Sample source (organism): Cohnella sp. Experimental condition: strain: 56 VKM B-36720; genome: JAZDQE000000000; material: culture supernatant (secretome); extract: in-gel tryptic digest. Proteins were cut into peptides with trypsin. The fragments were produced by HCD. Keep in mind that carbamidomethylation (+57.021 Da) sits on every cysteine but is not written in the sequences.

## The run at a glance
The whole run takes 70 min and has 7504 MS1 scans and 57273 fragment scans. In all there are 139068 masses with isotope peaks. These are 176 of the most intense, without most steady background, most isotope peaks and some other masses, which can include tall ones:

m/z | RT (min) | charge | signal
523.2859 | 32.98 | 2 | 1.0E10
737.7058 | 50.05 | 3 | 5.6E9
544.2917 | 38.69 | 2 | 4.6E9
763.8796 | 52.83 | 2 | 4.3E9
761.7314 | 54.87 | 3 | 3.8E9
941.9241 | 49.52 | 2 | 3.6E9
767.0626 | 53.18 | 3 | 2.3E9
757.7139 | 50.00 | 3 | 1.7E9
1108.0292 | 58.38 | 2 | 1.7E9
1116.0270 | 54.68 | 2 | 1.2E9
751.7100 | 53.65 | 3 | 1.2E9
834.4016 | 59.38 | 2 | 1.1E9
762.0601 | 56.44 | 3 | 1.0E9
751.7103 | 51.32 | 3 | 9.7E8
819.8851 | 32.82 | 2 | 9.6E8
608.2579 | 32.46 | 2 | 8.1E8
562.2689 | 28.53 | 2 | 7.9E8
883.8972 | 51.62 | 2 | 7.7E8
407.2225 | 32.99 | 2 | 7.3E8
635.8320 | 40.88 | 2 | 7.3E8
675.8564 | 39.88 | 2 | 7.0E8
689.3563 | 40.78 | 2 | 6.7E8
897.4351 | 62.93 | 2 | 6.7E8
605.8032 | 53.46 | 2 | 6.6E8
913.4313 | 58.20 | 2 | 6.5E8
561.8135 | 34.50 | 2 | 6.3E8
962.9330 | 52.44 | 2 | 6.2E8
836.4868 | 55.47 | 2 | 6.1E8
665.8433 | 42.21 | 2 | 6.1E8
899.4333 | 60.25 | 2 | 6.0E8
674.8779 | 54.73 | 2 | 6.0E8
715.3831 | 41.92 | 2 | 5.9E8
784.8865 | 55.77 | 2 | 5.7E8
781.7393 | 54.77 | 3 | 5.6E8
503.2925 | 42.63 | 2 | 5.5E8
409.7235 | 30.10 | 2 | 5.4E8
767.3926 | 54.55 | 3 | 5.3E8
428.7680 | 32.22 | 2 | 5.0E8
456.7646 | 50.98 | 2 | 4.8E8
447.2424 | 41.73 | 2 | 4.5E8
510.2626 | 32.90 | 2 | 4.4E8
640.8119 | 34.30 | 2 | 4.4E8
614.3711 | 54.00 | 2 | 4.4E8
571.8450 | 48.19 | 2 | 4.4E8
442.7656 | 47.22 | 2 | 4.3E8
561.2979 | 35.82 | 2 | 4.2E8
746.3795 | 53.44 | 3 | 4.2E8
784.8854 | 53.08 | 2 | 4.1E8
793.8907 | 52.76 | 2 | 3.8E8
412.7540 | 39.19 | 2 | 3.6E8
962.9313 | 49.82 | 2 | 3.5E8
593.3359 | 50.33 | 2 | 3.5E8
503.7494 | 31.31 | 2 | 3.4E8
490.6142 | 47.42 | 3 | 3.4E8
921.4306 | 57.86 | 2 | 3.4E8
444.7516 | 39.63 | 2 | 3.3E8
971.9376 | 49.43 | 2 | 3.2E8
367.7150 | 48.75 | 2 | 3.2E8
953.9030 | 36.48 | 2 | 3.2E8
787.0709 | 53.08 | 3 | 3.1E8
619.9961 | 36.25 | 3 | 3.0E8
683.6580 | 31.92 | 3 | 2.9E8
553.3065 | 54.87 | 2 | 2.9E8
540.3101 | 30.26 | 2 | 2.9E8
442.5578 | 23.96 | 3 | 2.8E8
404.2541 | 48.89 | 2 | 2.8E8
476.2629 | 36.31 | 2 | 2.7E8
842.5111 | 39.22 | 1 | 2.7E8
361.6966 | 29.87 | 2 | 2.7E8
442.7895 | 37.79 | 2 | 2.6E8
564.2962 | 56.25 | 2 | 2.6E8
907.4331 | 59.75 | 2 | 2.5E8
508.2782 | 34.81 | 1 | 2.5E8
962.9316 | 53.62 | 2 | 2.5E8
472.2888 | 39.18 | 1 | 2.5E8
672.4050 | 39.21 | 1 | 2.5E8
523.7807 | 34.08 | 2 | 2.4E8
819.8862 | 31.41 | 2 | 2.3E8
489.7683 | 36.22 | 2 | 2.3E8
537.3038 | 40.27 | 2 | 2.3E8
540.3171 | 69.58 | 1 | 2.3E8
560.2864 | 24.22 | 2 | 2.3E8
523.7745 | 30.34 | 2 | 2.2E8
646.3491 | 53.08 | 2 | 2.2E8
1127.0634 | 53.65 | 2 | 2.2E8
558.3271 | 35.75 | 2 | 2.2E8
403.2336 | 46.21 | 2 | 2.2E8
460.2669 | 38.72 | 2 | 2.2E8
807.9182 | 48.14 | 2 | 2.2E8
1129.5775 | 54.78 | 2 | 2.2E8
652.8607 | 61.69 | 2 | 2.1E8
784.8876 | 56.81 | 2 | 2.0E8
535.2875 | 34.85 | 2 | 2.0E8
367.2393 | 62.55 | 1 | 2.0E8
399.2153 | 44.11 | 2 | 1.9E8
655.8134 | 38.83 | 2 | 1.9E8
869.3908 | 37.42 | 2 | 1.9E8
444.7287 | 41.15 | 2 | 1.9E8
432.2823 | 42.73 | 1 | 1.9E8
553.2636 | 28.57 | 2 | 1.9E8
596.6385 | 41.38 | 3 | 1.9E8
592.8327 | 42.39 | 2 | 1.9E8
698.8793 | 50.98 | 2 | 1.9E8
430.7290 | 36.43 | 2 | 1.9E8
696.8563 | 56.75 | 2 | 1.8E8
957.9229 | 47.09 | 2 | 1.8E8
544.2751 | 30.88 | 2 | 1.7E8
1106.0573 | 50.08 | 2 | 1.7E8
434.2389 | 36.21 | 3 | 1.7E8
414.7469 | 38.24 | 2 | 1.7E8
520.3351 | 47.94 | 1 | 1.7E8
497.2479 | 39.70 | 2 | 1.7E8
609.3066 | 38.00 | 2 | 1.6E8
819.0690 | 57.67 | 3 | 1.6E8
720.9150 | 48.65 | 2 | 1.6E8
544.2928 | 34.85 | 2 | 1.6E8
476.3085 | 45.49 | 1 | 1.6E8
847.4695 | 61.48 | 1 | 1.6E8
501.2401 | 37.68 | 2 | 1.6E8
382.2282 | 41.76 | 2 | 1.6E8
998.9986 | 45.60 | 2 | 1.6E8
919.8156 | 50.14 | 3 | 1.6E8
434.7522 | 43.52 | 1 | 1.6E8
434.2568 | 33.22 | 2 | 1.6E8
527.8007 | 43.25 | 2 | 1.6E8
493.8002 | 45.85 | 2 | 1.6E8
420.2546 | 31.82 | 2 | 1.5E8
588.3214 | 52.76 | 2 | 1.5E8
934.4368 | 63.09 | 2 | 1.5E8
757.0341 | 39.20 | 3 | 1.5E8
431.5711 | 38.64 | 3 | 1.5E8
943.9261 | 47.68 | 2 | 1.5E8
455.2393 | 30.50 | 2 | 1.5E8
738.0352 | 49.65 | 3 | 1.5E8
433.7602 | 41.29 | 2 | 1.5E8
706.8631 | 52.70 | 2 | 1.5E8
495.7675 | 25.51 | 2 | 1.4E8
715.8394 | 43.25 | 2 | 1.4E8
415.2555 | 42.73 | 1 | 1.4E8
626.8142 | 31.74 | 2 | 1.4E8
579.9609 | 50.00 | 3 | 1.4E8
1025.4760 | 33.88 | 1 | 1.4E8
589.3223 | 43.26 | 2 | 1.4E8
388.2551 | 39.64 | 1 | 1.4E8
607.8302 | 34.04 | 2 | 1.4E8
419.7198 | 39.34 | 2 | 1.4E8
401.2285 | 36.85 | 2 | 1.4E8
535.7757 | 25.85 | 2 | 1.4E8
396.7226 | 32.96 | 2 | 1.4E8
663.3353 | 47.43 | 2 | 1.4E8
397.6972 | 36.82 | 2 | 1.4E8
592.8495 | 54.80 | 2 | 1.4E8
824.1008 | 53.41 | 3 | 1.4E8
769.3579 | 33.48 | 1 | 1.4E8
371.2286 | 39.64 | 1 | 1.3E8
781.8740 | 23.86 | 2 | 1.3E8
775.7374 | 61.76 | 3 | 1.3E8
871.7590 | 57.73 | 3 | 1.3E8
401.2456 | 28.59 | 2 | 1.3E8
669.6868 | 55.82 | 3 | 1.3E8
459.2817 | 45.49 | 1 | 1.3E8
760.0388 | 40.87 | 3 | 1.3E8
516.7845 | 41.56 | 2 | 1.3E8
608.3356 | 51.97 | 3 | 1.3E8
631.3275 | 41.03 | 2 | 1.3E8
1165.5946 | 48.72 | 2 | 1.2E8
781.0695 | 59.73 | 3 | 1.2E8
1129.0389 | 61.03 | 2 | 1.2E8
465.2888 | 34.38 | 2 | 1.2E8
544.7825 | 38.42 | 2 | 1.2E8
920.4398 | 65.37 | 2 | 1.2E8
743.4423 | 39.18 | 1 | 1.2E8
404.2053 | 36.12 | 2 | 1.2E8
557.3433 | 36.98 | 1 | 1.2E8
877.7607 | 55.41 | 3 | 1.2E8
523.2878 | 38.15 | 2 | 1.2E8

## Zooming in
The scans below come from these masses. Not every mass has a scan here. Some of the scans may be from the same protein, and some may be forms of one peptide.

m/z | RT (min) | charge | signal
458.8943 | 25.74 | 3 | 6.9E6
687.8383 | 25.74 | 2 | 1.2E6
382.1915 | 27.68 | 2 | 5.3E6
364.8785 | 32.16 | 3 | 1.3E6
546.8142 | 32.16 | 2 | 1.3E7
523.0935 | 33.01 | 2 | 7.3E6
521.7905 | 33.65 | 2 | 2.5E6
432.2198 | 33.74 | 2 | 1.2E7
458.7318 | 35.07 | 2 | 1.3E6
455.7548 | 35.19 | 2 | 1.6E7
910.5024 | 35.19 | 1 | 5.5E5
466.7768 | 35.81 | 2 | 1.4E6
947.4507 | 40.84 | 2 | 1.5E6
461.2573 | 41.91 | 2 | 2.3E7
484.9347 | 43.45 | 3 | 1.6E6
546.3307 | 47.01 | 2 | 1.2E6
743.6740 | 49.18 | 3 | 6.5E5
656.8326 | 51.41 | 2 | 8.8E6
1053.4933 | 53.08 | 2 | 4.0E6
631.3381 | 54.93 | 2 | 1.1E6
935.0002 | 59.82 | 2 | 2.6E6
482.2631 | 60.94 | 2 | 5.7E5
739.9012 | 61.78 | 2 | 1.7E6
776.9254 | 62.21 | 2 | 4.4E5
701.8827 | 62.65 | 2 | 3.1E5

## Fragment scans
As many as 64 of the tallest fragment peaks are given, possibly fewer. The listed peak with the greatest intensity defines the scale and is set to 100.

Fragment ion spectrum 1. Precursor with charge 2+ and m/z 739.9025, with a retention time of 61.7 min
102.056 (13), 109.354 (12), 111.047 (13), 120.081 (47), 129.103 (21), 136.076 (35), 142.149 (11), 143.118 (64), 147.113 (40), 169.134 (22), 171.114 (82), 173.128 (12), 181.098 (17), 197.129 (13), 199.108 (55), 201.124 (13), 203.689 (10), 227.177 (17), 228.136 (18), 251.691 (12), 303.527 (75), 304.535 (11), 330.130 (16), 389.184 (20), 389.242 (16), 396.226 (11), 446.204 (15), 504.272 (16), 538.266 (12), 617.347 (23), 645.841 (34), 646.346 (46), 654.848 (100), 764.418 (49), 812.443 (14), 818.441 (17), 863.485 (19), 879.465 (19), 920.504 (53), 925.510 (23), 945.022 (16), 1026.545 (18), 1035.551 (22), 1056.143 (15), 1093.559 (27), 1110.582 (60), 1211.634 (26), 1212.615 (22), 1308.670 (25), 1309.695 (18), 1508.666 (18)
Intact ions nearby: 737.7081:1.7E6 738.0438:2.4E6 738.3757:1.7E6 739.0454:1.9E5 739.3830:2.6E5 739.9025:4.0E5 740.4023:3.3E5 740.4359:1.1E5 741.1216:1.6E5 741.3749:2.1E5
Peaks accounted for: y(1) (147.113) | y(3) (389.242) | y(4) (504.272) | y(5) (617.347) | y(6) (764.418) | y(7) (863.485) | y(8) (920.504) | y(9) (1110.582) | y(10) (1211.634) | y(11) (1308.670) | y(11)++ (654.848) | b(2) (171.114) | y(1)-H2O (129.103) | y(9)-NH3 (1093.559) | y(11)-H2O++ (645.841) | a(2) (143.118) | VP-CO internal (169.134) | PT-H2O internal (181.098) | VP internal (197.129) | PT internal (199.108) | PTW(kyn) internal (389.184) | PTW(kyn)G internal (446.204) | imm. E (102.056) | imm. F (120.081) | y(11)-H2O++ 13C (646.346)
Match: AVPTW(kyn)GVFLDLEK
Reliability: fairly high, 90%

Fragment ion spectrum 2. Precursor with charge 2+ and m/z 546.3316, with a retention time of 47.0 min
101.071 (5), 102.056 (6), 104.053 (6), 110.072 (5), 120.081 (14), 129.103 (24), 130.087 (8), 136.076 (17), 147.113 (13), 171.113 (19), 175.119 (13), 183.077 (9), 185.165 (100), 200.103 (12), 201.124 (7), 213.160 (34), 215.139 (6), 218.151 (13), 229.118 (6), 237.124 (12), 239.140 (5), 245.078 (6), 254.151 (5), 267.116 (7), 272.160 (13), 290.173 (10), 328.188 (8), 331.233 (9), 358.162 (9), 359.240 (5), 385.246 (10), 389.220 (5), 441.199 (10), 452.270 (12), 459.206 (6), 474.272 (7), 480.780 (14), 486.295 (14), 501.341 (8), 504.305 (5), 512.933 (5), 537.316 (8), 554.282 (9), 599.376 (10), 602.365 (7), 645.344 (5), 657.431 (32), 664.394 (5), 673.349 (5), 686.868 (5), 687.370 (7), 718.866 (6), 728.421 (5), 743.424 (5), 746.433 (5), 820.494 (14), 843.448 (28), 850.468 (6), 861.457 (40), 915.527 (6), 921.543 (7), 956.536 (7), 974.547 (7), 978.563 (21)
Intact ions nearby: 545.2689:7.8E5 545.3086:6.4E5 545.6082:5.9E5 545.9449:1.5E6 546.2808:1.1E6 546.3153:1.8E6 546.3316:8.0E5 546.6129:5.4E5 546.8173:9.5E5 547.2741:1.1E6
Peaks accounted for: y(1) (147.113) | y(2) (218.151) | y(3) (331.233) | y(5) (501.341) | y(7) (657.431) | y(8) (820.494) | y(9) (921.543) | y(10) (978.563) | b(2) (171.113) | b(3) (272.160) | y(1)-H2O (129.103) | y(1)-NH3 (130.087) | y(2)-NH3 (201.124) | y(9)-H2O++ (452.270) | y(10)-H2O++ (480.780) | b(3)-H2O (254.151) | imm. Y (136.076)
Match: IGTYGVAVLAK
Reliability: high, 99%

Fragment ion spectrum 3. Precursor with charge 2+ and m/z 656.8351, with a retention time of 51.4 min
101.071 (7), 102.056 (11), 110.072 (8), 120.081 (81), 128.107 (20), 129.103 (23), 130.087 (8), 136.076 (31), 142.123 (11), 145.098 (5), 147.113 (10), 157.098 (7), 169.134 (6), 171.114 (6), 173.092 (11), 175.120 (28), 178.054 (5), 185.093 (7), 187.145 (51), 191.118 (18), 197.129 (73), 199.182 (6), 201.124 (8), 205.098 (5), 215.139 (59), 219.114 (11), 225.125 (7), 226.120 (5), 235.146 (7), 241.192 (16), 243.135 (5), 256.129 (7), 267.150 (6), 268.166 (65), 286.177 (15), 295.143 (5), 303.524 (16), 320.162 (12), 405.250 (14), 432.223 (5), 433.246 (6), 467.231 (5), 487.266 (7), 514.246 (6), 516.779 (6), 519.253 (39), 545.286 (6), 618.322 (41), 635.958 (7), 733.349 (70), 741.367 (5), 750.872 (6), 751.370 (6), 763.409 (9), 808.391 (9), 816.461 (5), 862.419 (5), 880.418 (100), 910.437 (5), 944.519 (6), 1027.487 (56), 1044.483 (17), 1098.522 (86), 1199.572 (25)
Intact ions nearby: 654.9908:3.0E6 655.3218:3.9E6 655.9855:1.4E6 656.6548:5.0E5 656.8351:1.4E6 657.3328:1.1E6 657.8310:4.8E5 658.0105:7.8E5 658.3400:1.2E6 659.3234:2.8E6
Peaks accounted for: y(1) (175.120) | y(3) (432.223) | y(4) (519.253) | y(5) (618.322) | y(6) (733.349) | y(7) (880.418) | y(8) (1027.487) | y(8)++ (514.246) | y(9) (1098.522) | y(10) (1199.572) | b(2) (215.139) | b(3) (286.177) | b(4) (433.246) | b(2)-H2O (197.129) | b(3)-H2O (268.166) | a(2) (187.145) | a(4) (405.250) | TA-CO internal (145.098) | TA internal (173.092) | AF-CO internal (191.118) | AF internal (219.114) | FF-CO internal (267.150) | FF internal (295.143) | TAF internal (320.162) | TAFF internal (467.231) | imm. Q (101.071) | imm. E (102.056) | imm. F (120.081)
Match: ITAFFDVSQER
Reliability: high, 99%

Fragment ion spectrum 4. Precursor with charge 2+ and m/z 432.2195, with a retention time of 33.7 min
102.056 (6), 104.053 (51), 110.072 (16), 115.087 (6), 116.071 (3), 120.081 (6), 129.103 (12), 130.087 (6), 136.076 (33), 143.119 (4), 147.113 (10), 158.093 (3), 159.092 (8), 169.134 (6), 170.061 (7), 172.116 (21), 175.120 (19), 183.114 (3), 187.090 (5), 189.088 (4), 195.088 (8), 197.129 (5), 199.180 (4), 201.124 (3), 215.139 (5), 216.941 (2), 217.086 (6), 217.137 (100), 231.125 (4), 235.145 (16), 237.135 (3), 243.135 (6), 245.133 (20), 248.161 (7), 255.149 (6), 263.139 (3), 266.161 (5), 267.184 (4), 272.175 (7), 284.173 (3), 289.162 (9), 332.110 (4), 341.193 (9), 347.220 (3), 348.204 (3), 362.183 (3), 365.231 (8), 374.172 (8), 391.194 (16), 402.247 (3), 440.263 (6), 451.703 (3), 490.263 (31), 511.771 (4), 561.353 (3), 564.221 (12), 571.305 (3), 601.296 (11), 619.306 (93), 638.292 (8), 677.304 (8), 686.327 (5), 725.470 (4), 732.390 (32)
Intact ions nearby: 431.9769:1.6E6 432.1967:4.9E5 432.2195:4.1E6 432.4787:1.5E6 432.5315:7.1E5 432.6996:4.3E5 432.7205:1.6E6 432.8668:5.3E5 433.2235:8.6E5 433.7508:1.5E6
Peaks accounted for: y(1) (175.120) | y(3) (391.194) | y(4) (490.263) | y(5) (619.306) | y(6) (732.390) | b(2) (245.133) | b(3) (374.172) | y(1)-NH3 (158.093) | y(5)-H2O (601.296) | a(2) (217.137) | LE-CO internal (215.139) | LE internal (243.135) | imm. E (102.056) | imm. M (104.053)
Match: MLEVSER
Reliability: fairly high, 95%
Another precursor seems to contribute: KHVPVYVSEDMVGHK [z=4] - y(1) (147.113) | b(2) (266.161) | y(2) (284.173) | y(3) (341.193) | b(3) (365.231) | y(4) (440.263) | b(5) (561.353) | y(5) (571.305) | y(6) (686.327)

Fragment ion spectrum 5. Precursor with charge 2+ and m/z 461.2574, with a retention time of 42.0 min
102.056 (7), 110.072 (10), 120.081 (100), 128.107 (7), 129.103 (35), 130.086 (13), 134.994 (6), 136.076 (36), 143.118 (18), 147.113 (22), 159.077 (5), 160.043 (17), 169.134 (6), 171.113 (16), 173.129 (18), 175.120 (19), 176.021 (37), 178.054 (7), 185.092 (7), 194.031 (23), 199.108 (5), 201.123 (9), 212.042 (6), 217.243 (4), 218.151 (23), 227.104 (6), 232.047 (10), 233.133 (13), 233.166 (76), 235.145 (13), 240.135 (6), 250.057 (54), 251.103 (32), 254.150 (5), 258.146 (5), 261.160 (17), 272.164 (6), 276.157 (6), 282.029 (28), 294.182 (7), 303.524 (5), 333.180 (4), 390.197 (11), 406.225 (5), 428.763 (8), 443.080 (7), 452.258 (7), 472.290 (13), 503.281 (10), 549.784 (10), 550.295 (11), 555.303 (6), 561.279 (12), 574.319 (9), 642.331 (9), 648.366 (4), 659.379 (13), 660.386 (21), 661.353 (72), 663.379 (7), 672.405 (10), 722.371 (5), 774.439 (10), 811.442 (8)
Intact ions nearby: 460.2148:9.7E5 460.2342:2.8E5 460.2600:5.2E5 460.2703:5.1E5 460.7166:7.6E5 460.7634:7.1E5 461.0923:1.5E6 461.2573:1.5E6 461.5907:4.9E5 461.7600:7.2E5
Peaks accounted for: y(1) (147.113) | y(2) (218.151) | y(3) (333.180) | y(4) (390.197) | y(5) (503.281) | y(6) (574.319) | y(7) (661.353) | y(8) (774.439) | b(2) (261.160) | y(1)-H2O (129.103) | y(1)-NH3 (130.086) | y(2)-NH3 (201.123) | a(2) (233.166) | imm. F (120.081)
Match: FLSAIGDAK
Reliability: high, 99%

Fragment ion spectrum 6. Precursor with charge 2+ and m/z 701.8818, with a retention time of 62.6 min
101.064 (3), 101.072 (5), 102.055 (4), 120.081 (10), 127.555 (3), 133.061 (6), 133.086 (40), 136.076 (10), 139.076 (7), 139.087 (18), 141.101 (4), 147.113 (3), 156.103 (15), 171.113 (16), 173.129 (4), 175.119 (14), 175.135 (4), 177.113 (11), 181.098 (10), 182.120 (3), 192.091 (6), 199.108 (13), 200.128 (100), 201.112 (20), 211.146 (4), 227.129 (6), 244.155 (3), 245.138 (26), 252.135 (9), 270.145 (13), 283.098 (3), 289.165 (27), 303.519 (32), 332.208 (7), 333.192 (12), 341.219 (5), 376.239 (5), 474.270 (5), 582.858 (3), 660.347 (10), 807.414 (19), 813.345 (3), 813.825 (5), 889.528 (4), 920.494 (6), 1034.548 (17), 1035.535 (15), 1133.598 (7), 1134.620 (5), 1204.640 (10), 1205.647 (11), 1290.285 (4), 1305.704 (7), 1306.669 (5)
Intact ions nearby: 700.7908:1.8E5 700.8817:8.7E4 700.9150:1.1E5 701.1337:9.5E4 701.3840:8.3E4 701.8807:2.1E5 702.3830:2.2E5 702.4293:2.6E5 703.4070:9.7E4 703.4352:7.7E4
Peaks accounted for: y(1) (175.119) | y(4) (474.270) | y(5) (660.347) | y(6) (807.414) | y(7) (920.494) | y(8) (1034.548) | y(9) (1133.598) | y(10) (1204.640) | y(11) (1305.704) | b(2) (199.108) | b(3) (270.145) | b(2)-H2O (181.098) | b(3)-H2O (252.135) | a(2) (171.113) | imm. F (120.081) | y(10) 13C (1205.647)
Match: PTAVNLFWALDR
Reliability: high, 99%

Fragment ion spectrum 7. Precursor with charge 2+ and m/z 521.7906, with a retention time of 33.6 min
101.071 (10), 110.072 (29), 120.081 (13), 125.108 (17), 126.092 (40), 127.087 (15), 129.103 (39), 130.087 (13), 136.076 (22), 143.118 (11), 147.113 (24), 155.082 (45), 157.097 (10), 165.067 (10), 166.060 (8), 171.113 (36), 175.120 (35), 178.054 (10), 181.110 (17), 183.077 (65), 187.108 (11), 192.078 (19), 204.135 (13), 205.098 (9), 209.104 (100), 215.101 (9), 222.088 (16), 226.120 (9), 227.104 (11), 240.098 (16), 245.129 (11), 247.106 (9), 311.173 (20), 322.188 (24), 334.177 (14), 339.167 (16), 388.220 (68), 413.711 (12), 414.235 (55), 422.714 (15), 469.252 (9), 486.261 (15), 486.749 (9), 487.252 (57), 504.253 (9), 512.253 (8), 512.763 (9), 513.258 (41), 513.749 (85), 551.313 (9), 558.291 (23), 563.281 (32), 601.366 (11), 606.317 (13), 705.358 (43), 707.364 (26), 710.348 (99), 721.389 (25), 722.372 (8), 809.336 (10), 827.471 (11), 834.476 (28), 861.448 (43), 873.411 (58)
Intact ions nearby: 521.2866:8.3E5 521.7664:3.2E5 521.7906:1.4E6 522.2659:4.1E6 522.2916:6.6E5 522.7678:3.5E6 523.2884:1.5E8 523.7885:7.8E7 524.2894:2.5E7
Peaks accounted for: y(1) (147.113) | y(2) (204.135) | y(4) (388.220) | y(7) (721.389) | y(8) (834.476) | b(2) (209.104) | b(3) (322.188) | y(1)-H2O (129.103) | y(1)-NH3 (130.087) | y(2)-NH3 (187.108) | a(2) (181.110) | IGY internal (334.177) | imm. H (110.072) | imm. Y (136.076)
Match: AHIGYIPSGK
Reliability: high, 99%

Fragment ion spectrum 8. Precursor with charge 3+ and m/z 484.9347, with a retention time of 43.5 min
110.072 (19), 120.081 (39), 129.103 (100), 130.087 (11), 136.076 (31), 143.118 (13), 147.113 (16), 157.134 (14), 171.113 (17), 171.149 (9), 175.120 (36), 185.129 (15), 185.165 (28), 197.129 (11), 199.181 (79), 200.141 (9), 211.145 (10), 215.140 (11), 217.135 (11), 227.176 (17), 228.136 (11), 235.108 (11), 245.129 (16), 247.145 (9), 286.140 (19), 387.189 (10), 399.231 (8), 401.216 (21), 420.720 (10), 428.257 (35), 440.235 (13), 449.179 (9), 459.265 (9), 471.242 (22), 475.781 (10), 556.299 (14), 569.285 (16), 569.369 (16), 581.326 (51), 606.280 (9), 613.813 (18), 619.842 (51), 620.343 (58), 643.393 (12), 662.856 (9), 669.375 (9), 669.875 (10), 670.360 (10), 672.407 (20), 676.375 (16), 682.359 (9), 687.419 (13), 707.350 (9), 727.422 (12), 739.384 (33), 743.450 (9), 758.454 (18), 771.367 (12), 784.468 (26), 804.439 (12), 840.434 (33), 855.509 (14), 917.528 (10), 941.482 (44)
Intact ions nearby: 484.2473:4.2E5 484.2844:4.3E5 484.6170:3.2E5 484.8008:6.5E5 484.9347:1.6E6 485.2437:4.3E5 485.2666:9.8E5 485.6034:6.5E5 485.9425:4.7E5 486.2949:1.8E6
Peaks accounted for: y(1) (175.120) | y(3) (440.235) | y(4) (569.285) | y(5) (682.359) | y(6) (739.384) | y(7) (840.434) | y(7)++ (420.720) | y(8) (941.482) | y(8)++ (471.242) | y(10)++ (556.299) | y(11)++ (613.813) | y(12)++ (670.360) | b(2) (227.176) | b(4) (399.231) | a(2) (199.181) | IDG internal (286.140) | DGIT internal (387.189) | imm. H (110.072)
Match: IIDGITTGLEQHR
Reliability: high, 99%
Another precursor seems to contribute: KYPFIQFKPER [z=3] - y(3) (401.216) | y(5) (676.375) | y(6) (804.439) | y(7) (917.528)

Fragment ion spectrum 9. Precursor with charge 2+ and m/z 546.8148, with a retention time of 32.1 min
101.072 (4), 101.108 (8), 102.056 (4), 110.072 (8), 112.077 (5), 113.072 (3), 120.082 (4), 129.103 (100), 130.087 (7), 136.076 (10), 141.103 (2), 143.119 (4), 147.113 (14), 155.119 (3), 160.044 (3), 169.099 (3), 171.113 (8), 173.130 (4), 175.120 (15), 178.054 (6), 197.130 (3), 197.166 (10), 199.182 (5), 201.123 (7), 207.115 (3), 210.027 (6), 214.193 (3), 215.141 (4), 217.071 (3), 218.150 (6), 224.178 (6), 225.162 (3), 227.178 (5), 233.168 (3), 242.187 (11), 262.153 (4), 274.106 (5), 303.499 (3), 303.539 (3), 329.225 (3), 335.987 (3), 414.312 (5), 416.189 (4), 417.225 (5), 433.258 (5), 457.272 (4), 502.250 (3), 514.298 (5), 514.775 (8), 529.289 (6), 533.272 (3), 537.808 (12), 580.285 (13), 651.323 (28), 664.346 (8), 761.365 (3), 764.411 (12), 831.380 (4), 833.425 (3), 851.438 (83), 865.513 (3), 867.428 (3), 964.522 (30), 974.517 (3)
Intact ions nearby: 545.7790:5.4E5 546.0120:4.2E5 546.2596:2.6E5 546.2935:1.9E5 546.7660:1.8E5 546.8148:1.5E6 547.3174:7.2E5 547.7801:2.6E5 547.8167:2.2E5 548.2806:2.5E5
Peaks accounted for: y(1) (175.120) | y(3) (417.225) | y(4) (580.285) | y(5) (651.323) | y(6) (764.411) | y(7) (851.438) | y(8) (964.522) | b(2) (242.187) | y(7)-H2O (833.425) | b(2)-H2O (224.178) | b(2)-NH3 (225.162) | a(1) (101.108) | a(2) (214.193) | p-H2O++ (537.808) | LS-CO internal (173.130) | LS internal (201.123) | imm. Q (101.072) | imm. Y (136.076)
Match: KLSIAYQNR
Reliability: high, 99%

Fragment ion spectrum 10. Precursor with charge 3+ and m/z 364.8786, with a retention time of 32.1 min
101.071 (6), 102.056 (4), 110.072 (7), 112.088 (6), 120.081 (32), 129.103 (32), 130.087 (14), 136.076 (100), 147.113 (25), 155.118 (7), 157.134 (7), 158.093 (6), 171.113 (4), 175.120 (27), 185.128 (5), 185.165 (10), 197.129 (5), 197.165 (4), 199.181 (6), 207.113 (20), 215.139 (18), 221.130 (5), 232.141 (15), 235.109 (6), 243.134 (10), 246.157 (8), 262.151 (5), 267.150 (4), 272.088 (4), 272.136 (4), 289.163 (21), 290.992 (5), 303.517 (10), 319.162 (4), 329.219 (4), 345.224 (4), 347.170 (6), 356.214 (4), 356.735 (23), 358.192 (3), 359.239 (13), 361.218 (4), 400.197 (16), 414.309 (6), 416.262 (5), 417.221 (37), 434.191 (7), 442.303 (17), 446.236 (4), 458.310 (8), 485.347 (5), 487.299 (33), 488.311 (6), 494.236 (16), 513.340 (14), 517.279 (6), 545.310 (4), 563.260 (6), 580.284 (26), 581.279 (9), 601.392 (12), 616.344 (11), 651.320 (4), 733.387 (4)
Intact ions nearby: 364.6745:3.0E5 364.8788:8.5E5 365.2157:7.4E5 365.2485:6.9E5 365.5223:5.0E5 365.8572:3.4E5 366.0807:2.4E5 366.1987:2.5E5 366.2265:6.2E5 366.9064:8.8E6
Same neutral mass as scan 9, in a different charge state and at about the same time. The peaks in common include scan 9's y(1), y(3), y(4) and y(5).
Peaks accounted for: y(1) (175.120) | y(2) (289.163) | y(3) (417.221) | y(4) (580.284) | y(5) (651.320) | b(3) (329.219) | b(4) (442.303) | b(5) (513.340) | y(1)-NH3 (158.093) | y(2)-NH3 (272.136) | y(3)-NH3 (400.197) | y(4)-NH3 (563.260) | a(4) (414.309) | a(5) (485.347) | imm. Q (101.071) | imm. R-NH3 (112.088) | imm. Y (136.076)
Match: KLSIAYQNR
Reliability: high, 99%

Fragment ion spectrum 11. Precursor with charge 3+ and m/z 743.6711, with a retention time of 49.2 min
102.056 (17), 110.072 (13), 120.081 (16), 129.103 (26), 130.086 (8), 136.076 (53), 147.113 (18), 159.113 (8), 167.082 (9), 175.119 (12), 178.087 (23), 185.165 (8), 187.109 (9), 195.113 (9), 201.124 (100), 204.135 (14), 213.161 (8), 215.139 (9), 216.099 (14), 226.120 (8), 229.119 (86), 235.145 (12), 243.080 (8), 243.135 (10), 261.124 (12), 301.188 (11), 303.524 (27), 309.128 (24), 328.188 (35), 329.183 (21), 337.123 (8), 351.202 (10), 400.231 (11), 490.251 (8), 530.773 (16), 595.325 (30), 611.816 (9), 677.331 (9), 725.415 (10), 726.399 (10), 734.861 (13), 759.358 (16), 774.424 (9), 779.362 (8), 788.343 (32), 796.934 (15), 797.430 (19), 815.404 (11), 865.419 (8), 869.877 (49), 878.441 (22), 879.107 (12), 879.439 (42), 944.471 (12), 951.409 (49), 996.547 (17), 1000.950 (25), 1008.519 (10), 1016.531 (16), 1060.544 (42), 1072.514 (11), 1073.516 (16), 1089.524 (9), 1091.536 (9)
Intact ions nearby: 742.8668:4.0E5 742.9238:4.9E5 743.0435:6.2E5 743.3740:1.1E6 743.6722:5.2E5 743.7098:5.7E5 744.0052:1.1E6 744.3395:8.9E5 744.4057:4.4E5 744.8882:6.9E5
Peaks accounted for: y(1) (147.113) | y(2) (204.135) | y(3) (351.202) | y(5) (595.325) | y(13)++ (788.343) | y(14)++ (869.877) | y(15)++ (951.409) | y(16)++ (1000.950) | b(2) (229.119) | b(3) (328.188) | y(1)-H2O (129.103) | y(1)-NH3 (130.086) | y(2)-NH3 (187.109) | a(2) (201.124) | IV-CO internal (185.165) | IV internal (213.161) | SQ internal (216.099) | imm. E (102.056) | imm. H (110.072) | imm. F (120.081) | imm. Y (136.076)
Match: DIVYYSQCEHHMAPFFGK
Reliability: fairly high, 90%

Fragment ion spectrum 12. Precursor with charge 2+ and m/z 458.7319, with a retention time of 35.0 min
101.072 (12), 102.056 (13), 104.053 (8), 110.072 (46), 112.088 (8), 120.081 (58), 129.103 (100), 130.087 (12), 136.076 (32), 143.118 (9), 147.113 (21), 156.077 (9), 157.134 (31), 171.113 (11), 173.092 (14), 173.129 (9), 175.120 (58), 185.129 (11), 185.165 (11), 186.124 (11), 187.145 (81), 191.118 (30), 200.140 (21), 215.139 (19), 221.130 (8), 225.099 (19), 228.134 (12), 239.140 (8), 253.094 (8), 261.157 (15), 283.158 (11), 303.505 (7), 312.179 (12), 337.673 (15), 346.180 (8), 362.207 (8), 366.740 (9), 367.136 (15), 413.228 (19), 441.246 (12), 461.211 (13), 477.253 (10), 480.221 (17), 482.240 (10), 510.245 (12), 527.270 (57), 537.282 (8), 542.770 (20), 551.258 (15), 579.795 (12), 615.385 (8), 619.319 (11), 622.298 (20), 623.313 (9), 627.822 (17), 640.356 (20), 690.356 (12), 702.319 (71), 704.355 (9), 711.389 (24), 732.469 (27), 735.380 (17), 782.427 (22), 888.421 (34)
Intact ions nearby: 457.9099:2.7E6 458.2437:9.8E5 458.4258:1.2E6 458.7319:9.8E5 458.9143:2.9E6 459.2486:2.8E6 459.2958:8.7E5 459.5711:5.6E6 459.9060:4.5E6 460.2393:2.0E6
Peaks accounted for: -
Match: not identified

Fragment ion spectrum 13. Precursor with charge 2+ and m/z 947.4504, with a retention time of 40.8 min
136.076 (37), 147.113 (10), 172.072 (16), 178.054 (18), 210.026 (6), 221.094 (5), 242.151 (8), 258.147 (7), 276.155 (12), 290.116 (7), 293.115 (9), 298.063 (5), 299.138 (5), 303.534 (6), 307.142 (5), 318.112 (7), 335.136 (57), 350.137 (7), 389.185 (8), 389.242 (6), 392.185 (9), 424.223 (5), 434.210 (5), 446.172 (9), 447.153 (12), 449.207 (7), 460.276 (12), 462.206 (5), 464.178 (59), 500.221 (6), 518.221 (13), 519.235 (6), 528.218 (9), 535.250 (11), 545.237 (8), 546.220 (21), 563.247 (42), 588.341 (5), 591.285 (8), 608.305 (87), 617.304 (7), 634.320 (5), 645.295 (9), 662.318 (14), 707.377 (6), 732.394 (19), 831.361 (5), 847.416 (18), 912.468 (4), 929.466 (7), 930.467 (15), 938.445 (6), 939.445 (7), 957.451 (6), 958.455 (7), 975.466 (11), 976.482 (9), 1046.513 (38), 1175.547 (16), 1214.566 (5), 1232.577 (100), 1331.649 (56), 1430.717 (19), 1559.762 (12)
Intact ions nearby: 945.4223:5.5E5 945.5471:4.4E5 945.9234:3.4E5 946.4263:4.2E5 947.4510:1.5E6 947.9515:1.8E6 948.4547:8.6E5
Peaks accounted for: y(1) (147.113) | y(2) (276.155) | y(3) (389.242) | y(4) (460.276) | y(5) (588.341) | y(7) (732.394) | y(8) (847.416) | y(9) (975.466) | y(10) (1046.513) | y(11) (1175.547) | y(12) (1232.577) | y(13) (1331.649) | y(14) (1430.717) | y(15) (1559.762) | b(2) (172.072) | b(3) (335.136) | b(4) (464.178) | b(5) (563.247) | b(6) (662.318) | y(2)-H2O (258.147) | y(9)-NH3 (958.455) | y(12)-H2O (1214.566) | b(3)-NH3 (318.112) | b(4)-H2O (446.172) | b(4)-NH3 (447.153) | b(5)-H2O (545.237) | b(5)-NH3 (546.220) | b(6)-NH3 (645.295) | b(8)-NH3 (831.361) | a(3) (307.142) | a(5) (535.250) | a(6) (634.320) | p-H2O++ (938.445) | GY internal (221.094) | YE internal (293.115) | GYE internal (350.137) | YEV internal (392.185) | GYEV internal (449.207) | imm. Y (136.076)
Match: NGYEVVGEAQDGSQAIEK
Reliability: high, 99%

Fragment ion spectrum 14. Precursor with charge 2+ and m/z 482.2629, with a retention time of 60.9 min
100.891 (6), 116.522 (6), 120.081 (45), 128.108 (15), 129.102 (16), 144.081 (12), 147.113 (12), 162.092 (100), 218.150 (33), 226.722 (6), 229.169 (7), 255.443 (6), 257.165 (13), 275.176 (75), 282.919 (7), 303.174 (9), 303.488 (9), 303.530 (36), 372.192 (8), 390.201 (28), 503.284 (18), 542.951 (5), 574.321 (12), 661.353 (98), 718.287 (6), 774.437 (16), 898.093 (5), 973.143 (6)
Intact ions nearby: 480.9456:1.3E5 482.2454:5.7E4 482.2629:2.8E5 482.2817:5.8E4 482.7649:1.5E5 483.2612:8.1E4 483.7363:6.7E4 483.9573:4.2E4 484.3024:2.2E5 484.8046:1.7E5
Compared with scan 5, this peptide measures about 42.01 Da heavier. The peaks in common include scan 5's y(1), y(2), y(5), y(7) and y(8). Shifted by that mass: that scan's b(2) to 303.174.
Peaks accounted for: y(1) (147.113) | y(2) (218.150) | y(5) (503.284) | y(7) (661.353) | y(8) (774.437) | b(2) (303.174) | b(3) (390.201) | b(5) (574.321) | y(1)-H2O (129.102) | b(3)-H2O (372.192) | a(1) (162.092) | a(2) (275.176) | imm. F (120.081)
Match: (ac)-FLSAIGDAK
Reliability: fairly high, 85%
Next best: anything else, very low, 15%

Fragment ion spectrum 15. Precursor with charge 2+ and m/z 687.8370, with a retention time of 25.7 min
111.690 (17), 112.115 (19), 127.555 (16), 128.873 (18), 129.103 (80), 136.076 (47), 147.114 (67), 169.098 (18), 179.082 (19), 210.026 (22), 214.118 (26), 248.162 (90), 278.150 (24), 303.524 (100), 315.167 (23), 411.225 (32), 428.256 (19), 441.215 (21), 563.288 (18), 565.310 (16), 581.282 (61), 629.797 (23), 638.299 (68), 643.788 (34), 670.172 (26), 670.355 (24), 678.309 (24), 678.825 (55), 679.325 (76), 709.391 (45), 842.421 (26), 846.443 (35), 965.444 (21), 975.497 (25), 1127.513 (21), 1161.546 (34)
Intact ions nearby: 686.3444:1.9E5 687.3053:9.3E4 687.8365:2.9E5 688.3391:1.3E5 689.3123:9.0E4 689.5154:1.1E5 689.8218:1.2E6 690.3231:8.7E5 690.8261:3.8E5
Peaks accounted for: y(1) (147.114) | y(2) (248.162) | y(3) (411.225) | y(6) (709.391) | y(7) (846.443) | y(8) (975.497) | y(10) (1161.546) | y(10)++ (581.282) | y(11)++ (638.299) | b(2) (214.118) | b(10) (1127.513) | y(1)-H2O (129.103) | y(11)-NH3++ (629.797) | p-H2O++ (678.825) | p-NH3++ (679.325) | imm. Y (136.076)
Match: VNGEEHGQLYTK
Reliability: high, 99%

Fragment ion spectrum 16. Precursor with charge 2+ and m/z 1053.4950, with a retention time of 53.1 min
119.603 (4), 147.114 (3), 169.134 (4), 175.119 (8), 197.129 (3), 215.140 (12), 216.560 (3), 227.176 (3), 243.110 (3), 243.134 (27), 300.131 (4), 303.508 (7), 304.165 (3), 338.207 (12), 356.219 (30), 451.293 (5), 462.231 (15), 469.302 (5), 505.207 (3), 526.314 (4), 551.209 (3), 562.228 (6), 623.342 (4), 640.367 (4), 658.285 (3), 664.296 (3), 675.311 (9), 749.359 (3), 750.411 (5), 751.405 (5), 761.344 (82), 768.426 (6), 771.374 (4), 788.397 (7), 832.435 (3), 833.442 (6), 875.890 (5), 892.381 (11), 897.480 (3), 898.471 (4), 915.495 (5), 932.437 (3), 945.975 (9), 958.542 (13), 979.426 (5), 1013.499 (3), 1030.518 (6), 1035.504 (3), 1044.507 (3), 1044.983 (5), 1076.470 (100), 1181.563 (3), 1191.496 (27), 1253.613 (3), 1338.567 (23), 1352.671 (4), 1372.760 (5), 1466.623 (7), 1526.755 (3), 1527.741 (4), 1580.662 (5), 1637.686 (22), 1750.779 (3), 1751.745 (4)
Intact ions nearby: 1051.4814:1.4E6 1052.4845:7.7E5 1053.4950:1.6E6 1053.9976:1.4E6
Peaks accounted for: y(1) (175.119) | y(2) (304.165) | y(4) (462.231) | y(6) (664.296) | y(7) (761.344) | y(8) (892.381) | y(10) (1076.470) | y(11) (1191.496) | y(12) (1338.567) | y(13) (1466.623) | y(14) (1580.662) | y(15) (1637.686) | y(16) (1750.779) | y(16)++ (875.890) | y(17)++ (932.437) | b(2) (243.134) | b(3) (356.219) | b(4) (469.302) | b(6) (640.367) | b(7) (768.426) | b(8) (915.495) | b(9) (1030.518) | b(3)-H2O (338.207) | b(4)-H2O (451.293) | b(6)-NH3 (623.342) | b(7)-H2O (750.411) | b(7)-NH3 (751.405) | b(8)-H2O (897.480) | b(8)-NH3 (898.471) | b(9)-NH3 (1013.499) | a(2) (215.140) | p-NH3++ (1044.983) | IL internal (227.176) | NQ internal (243.110) | GNQ internal (300.131) | NQFD internal (505.207)
Match: EILLGNQFDPSMPSDSAER
Reliability: high, 99%

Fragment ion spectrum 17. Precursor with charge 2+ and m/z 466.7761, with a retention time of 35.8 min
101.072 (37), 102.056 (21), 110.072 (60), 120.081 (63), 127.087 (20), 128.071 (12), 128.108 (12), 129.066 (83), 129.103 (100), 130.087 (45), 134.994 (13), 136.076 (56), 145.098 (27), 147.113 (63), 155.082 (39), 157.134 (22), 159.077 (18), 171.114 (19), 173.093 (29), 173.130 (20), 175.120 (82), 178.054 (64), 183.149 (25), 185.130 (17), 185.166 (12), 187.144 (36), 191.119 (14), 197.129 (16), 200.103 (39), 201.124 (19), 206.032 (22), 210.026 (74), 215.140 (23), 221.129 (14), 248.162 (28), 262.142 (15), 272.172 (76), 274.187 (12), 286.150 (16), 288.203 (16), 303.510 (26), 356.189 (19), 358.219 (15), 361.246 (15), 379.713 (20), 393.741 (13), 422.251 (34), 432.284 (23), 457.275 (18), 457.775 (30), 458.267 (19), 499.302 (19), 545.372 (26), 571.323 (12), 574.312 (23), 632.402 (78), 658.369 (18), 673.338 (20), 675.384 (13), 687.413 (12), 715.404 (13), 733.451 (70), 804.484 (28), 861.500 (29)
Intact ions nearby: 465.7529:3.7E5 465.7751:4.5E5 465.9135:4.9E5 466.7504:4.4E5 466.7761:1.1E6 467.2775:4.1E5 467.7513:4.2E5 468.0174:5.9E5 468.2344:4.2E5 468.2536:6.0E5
Peaks accounted for: y(1) (147.113) | y(2) (248.162) | y(3) (361.246) | y(4) (432.284) | y(5) (545.372) | y(6) (632.402) | y(7) (733.451) | y(8) (804.484) | y(9) (861.500) | b(2) (129.066) | b(3) (200.103) | y(1)-H2O (129.103) | y(1)-NH3 (130.087) | y(7)-H2O++ (358.219) | y(8)-H2O++ (393.741) | y(9)-H2O++ (422.251) | a(2) (101.072) | p-H2O++ (457.775) | p-NH3++ (458.267)
Match: AGATSIALTK
Reliability: high, 99%

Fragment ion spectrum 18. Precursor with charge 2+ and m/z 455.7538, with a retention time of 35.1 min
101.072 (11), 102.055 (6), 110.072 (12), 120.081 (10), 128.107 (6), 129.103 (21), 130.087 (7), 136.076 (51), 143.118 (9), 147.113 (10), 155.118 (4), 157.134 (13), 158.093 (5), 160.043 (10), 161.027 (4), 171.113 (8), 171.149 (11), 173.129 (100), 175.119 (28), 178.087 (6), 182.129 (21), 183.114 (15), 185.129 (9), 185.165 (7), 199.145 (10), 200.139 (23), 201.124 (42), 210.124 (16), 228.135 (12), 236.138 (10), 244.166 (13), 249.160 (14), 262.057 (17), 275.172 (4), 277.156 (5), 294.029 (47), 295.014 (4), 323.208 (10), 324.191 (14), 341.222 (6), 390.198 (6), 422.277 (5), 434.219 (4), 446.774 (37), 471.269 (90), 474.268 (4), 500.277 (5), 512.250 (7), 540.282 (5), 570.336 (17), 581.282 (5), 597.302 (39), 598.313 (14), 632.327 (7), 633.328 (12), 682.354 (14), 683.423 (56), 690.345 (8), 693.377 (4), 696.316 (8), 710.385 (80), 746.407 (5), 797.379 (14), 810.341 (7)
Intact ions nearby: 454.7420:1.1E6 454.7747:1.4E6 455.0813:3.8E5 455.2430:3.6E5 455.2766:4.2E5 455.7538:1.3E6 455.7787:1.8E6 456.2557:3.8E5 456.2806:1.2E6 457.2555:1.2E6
Peaks accounted for: y(1) (175.119) | y(4) (540.282) | y(5) (597.302) | y(6) (710.385) | b(2) (201.124) | y(1)-NH3 (158.093) | b(2)-H2O (183.114) | a(2) (173.129) | imm. Y (136.076)
Match: TVLGTTYR
Reliability: high, 99%

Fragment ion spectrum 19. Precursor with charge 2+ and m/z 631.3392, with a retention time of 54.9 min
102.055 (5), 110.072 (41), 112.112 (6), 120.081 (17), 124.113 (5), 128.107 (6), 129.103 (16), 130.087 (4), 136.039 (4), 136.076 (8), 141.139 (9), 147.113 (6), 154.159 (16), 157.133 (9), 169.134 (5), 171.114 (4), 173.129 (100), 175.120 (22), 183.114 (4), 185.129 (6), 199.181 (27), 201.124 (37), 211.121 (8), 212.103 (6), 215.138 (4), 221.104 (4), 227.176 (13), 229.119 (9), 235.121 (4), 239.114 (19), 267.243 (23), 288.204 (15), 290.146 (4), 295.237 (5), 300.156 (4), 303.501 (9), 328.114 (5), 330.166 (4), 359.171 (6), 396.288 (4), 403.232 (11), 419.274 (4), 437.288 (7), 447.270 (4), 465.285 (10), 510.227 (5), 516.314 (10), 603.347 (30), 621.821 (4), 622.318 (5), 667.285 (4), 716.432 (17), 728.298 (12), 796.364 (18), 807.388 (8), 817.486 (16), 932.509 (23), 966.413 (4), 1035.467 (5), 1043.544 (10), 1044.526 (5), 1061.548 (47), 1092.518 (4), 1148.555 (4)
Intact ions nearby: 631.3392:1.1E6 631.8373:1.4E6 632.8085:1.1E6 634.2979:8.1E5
Peaks accounted for: y(1) (175.120) | y(2) (290.146) | y(3) (403.232) | y(4) (516.314) | y(5) (603.347) | y(6) (716.432) | y(7) (817.486) | y(8) (932.509) | y(9) (1061.548) | b(2) (201.124) | b(3) (330.166) | y(9)-H2O (1043.544) | y(9)-NH3 (1044.526) | b(2)-H2O (183.114) | a(2) (173.129) | II-CO internal (199.181) | TL internal (215.138) | II internal (227.176) | ID internal (229.119) | imm. E (102.055)
Match: SIEDTLSIIDR
Reliability: high, 99%

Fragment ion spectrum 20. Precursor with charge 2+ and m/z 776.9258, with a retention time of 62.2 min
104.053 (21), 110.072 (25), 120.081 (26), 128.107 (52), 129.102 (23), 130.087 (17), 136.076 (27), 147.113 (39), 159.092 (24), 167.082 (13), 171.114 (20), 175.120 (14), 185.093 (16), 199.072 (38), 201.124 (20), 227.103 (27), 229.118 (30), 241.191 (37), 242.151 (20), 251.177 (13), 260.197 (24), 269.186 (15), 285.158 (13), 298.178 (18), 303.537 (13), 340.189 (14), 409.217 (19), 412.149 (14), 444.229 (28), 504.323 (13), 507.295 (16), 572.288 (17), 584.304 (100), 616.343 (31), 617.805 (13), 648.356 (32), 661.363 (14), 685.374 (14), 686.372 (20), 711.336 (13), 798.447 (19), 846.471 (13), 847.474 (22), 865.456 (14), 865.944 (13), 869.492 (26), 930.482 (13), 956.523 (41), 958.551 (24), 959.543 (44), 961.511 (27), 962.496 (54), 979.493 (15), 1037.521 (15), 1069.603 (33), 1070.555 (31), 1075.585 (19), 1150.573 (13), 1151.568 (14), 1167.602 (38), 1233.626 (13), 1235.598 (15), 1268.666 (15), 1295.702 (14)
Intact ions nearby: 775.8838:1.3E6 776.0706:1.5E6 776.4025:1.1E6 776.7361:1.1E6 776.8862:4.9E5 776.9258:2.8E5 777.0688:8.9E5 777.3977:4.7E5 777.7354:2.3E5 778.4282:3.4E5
Peaks accounted for: y(1) (175.120) | y(3) (409.217) | y(6) (798.447) | y(7) (869.492) | y(8) (956.523) | y(9) (1069.603) | y(11) (1295.702) | y(11)++ (648.356) | b(2) (171.114) | imm. F (120.081) | imm. Y (136.076)
Match: LGSPELSAYLLSFR
Reliability: high, 99%

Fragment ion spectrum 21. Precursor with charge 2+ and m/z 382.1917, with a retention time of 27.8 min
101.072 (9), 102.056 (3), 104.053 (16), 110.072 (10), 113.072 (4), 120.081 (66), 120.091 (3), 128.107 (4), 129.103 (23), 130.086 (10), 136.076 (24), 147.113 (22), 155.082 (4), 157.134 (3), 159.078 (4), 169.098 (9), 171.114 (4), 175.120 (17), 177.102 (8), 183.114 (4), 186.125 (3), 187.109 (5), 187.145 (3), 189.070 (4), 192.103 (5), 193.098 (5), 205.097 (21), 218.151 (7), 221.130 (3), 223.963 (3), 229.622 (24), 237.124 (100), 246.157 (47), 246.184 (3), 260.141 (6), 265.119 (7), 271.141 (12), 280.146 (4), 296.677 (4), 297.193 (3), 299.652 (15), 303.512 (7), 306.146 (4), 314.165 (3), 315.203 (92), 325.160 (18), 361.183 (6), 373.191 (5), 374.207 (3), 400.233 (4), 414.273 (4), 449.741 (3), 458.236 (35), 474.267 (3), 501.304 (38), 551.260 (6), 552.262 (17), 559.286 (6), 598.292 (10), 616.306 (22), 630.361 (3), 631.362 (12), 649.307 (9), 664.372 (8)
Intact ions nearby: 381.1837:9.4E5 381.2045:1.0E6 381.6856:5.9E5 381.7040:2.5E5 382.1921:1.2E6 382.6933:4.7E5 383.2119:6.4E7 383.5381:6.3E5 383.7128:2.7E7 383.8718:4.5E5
Peaks accounted for: y(1) (175.120) | y(2) (246.157) | y(3) (361.183) | y(4) (458.236) | y(4)++ (229.622) | y(5) (559.286) | y(5)++ (280.146) | y(6) (616.306) | b(2) (205.097) | b(3) (306.146) | y(5)-H2O++ (271.141) | y(6)-H2O (598.292) | y(6)-H2O++ (299.652) | a(2) (177.102) | p-H2O++ (373.191) | imm. F (120.081)
Match: FGTPDAR
Reliability: high, 99%

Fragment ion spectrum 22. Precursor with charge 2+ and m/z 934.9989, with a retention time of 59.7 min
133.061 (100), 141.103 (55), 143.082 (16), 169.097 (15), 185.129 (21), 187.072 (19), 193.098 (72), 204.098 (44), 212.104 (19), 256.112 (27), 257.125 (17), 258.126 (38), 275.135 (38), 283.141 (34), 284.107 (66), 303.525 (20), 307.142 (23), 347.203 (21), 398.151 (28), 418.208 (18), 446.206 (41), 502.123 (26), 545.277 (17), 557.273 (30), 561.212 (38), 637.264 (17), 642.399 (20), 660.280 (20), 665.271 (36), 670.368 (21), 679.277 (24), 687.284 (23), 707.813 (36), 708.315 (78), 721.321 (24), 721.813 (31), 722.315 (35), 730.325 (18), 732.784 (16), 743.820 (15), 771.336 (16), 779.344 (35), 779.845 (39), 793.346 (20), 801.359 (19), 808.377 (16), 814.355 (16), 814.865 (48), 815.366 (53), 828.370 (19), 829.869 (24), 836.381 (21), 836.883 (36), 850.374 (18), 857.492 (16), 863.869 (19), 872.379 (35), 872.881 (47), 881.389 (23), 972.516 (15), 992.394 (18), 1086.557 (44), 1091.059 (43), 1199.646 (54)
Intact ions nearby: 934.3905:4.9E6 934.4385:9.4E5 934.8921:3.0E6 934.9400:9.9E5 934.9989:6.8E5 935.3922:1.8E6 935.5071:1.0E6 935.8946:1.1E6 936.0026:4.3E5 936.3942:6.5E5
Peaks accounted for: -
Match: none found

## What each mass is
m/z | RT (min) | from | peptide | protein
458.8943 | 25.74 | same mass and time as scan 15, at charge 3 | VNGEEHGQLYTK | Gfo/Idh/MocA family oxidoreductase (A0ABT6TJY5)
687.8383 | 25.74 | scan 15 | VNGEEHGQLYTK | Gfo/Idh/MocA family oxidoreductase (A0ABT6TJY5)
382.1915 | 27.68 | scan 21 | FGTPDAR | Gfo/Idh/MocA family oxidoreductase (A0ABT6TJY5)
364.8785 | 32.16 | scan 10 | KLSIAYQNR | Gfo/Idh/MocA family oxidoreductase (A0ABT6TJY5)
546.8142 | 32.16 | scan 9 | KLSIAYQNR | Gfo/Idh/MocA family oxidoreductase (A0ABT6TJY5)
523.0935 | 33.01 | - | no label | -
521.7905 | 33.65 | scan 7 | AHIGYIPSGK | folE
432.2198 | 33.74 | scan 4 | MLEVSER | Gfo/Idh/MocA family oxidoreductase (A0ABT6TJY5)
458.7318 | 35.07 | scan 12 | no label | -
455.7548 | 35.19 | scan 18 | TVLGTTYR | Gfo/Idh/MocA family oxidoreductase (A0ABT6TJY5)
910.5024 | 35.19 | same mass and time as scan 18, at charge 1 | TVLGTTYR | Gfo/Idh/MocA family oxidoreductase (A0ABT6TJY5)
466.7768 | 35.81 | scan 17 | AGATSIALTK | MurR/RpiR family transcriptional regulator (A0ABT6TRV9)
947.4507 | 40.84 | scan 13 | NGYEVVGEAQDGSQAIEK | Response regulator (A0ABT6TIR5)
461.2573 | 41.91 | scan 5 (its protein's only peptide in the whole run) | FLSAIGDAK | S-layer homology domain-containing protein (A0ABT6TTU1) (rests on one peptide)
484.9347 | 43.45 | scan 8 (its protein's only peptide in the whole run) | IIDGITTGLEQHR | LacI family DNA-binding transcriptional regulator (A0ABT6TJE3) (rests on one peptide)
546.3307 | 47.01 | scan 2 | IGTYGVAVLAK | mtnA
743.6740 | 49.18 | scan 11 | DIVYYSQCEHHMAPFFGK | folE
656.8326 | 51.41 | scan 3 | ITAFFDVSQER | Gfo/Idh/MocA family oxidoreductase (A0ABT6TJY5)
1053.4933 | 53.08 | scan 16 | EILLGNQFDPSMPSDSAER | Gfo/Idh/MocA family oxidoreductase (A0ABT6TJY5)
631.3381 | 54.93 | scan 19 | SIEDTLSIIDR | MurR/RpiR family transcriptional regulator (A0ABT6TRV9)
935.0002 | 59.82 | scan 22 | no label | -
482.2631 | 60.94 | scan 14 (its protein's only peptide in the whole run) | (ac)-FLSAIGDAK | S-layer homology domain-containing protein (A0ABT6TTU1) (rests on one peptide)
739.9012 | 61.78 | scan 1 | AVPTW(kyn)GVFLDLEK | Gfo/Idh/MocA family oxidoreductase (A0ABT6TJY5)
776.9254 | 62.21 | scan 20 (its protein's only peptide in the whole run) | LGSPELSAYLLSFR | Spo0B domain-containing protein (A0ABT6TDG4) (rests on one peptide)
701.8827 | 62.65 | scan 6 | PTAVNLFWALDR | mtnA

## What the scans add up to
- Scans 1, 3, 4, 9, 10, 15, 16, 18 and 21: 8 peptides of Gfo/Idh/MocA family oxidoreductase (KB449_19410, A0ABT6TJY5, Cohnella hashimotonis). These scans cover residues 31-41, 49-55, 111-117, 121-129, 161-173, 201-208 and 281-311 of its 356 residues.
- Scans 2 and 6: 2 peptides of Methylthioribose-1-phosphate isomerase (mtnA, A0ABT6TD75, Cohnella hashimotonis). These scans cover residues 101-112 and 262-272 of its 359 residues.
- Scans 7 and 11: 2 peptides of GTP cyclohydrolase 1 (folE, A0ABT6TN67, Cohnella hashimotonis). These scans cover residues 81-108 of its 197 residues.
- Scans 17 and 19: 2 peptides of MurR/RpiR family transcriptional regulator (KB449_27190, A0ABT6TRV9, Cohnella hashimotonis). These scans cover residues 112-122 and 208-217 of its 287 residues.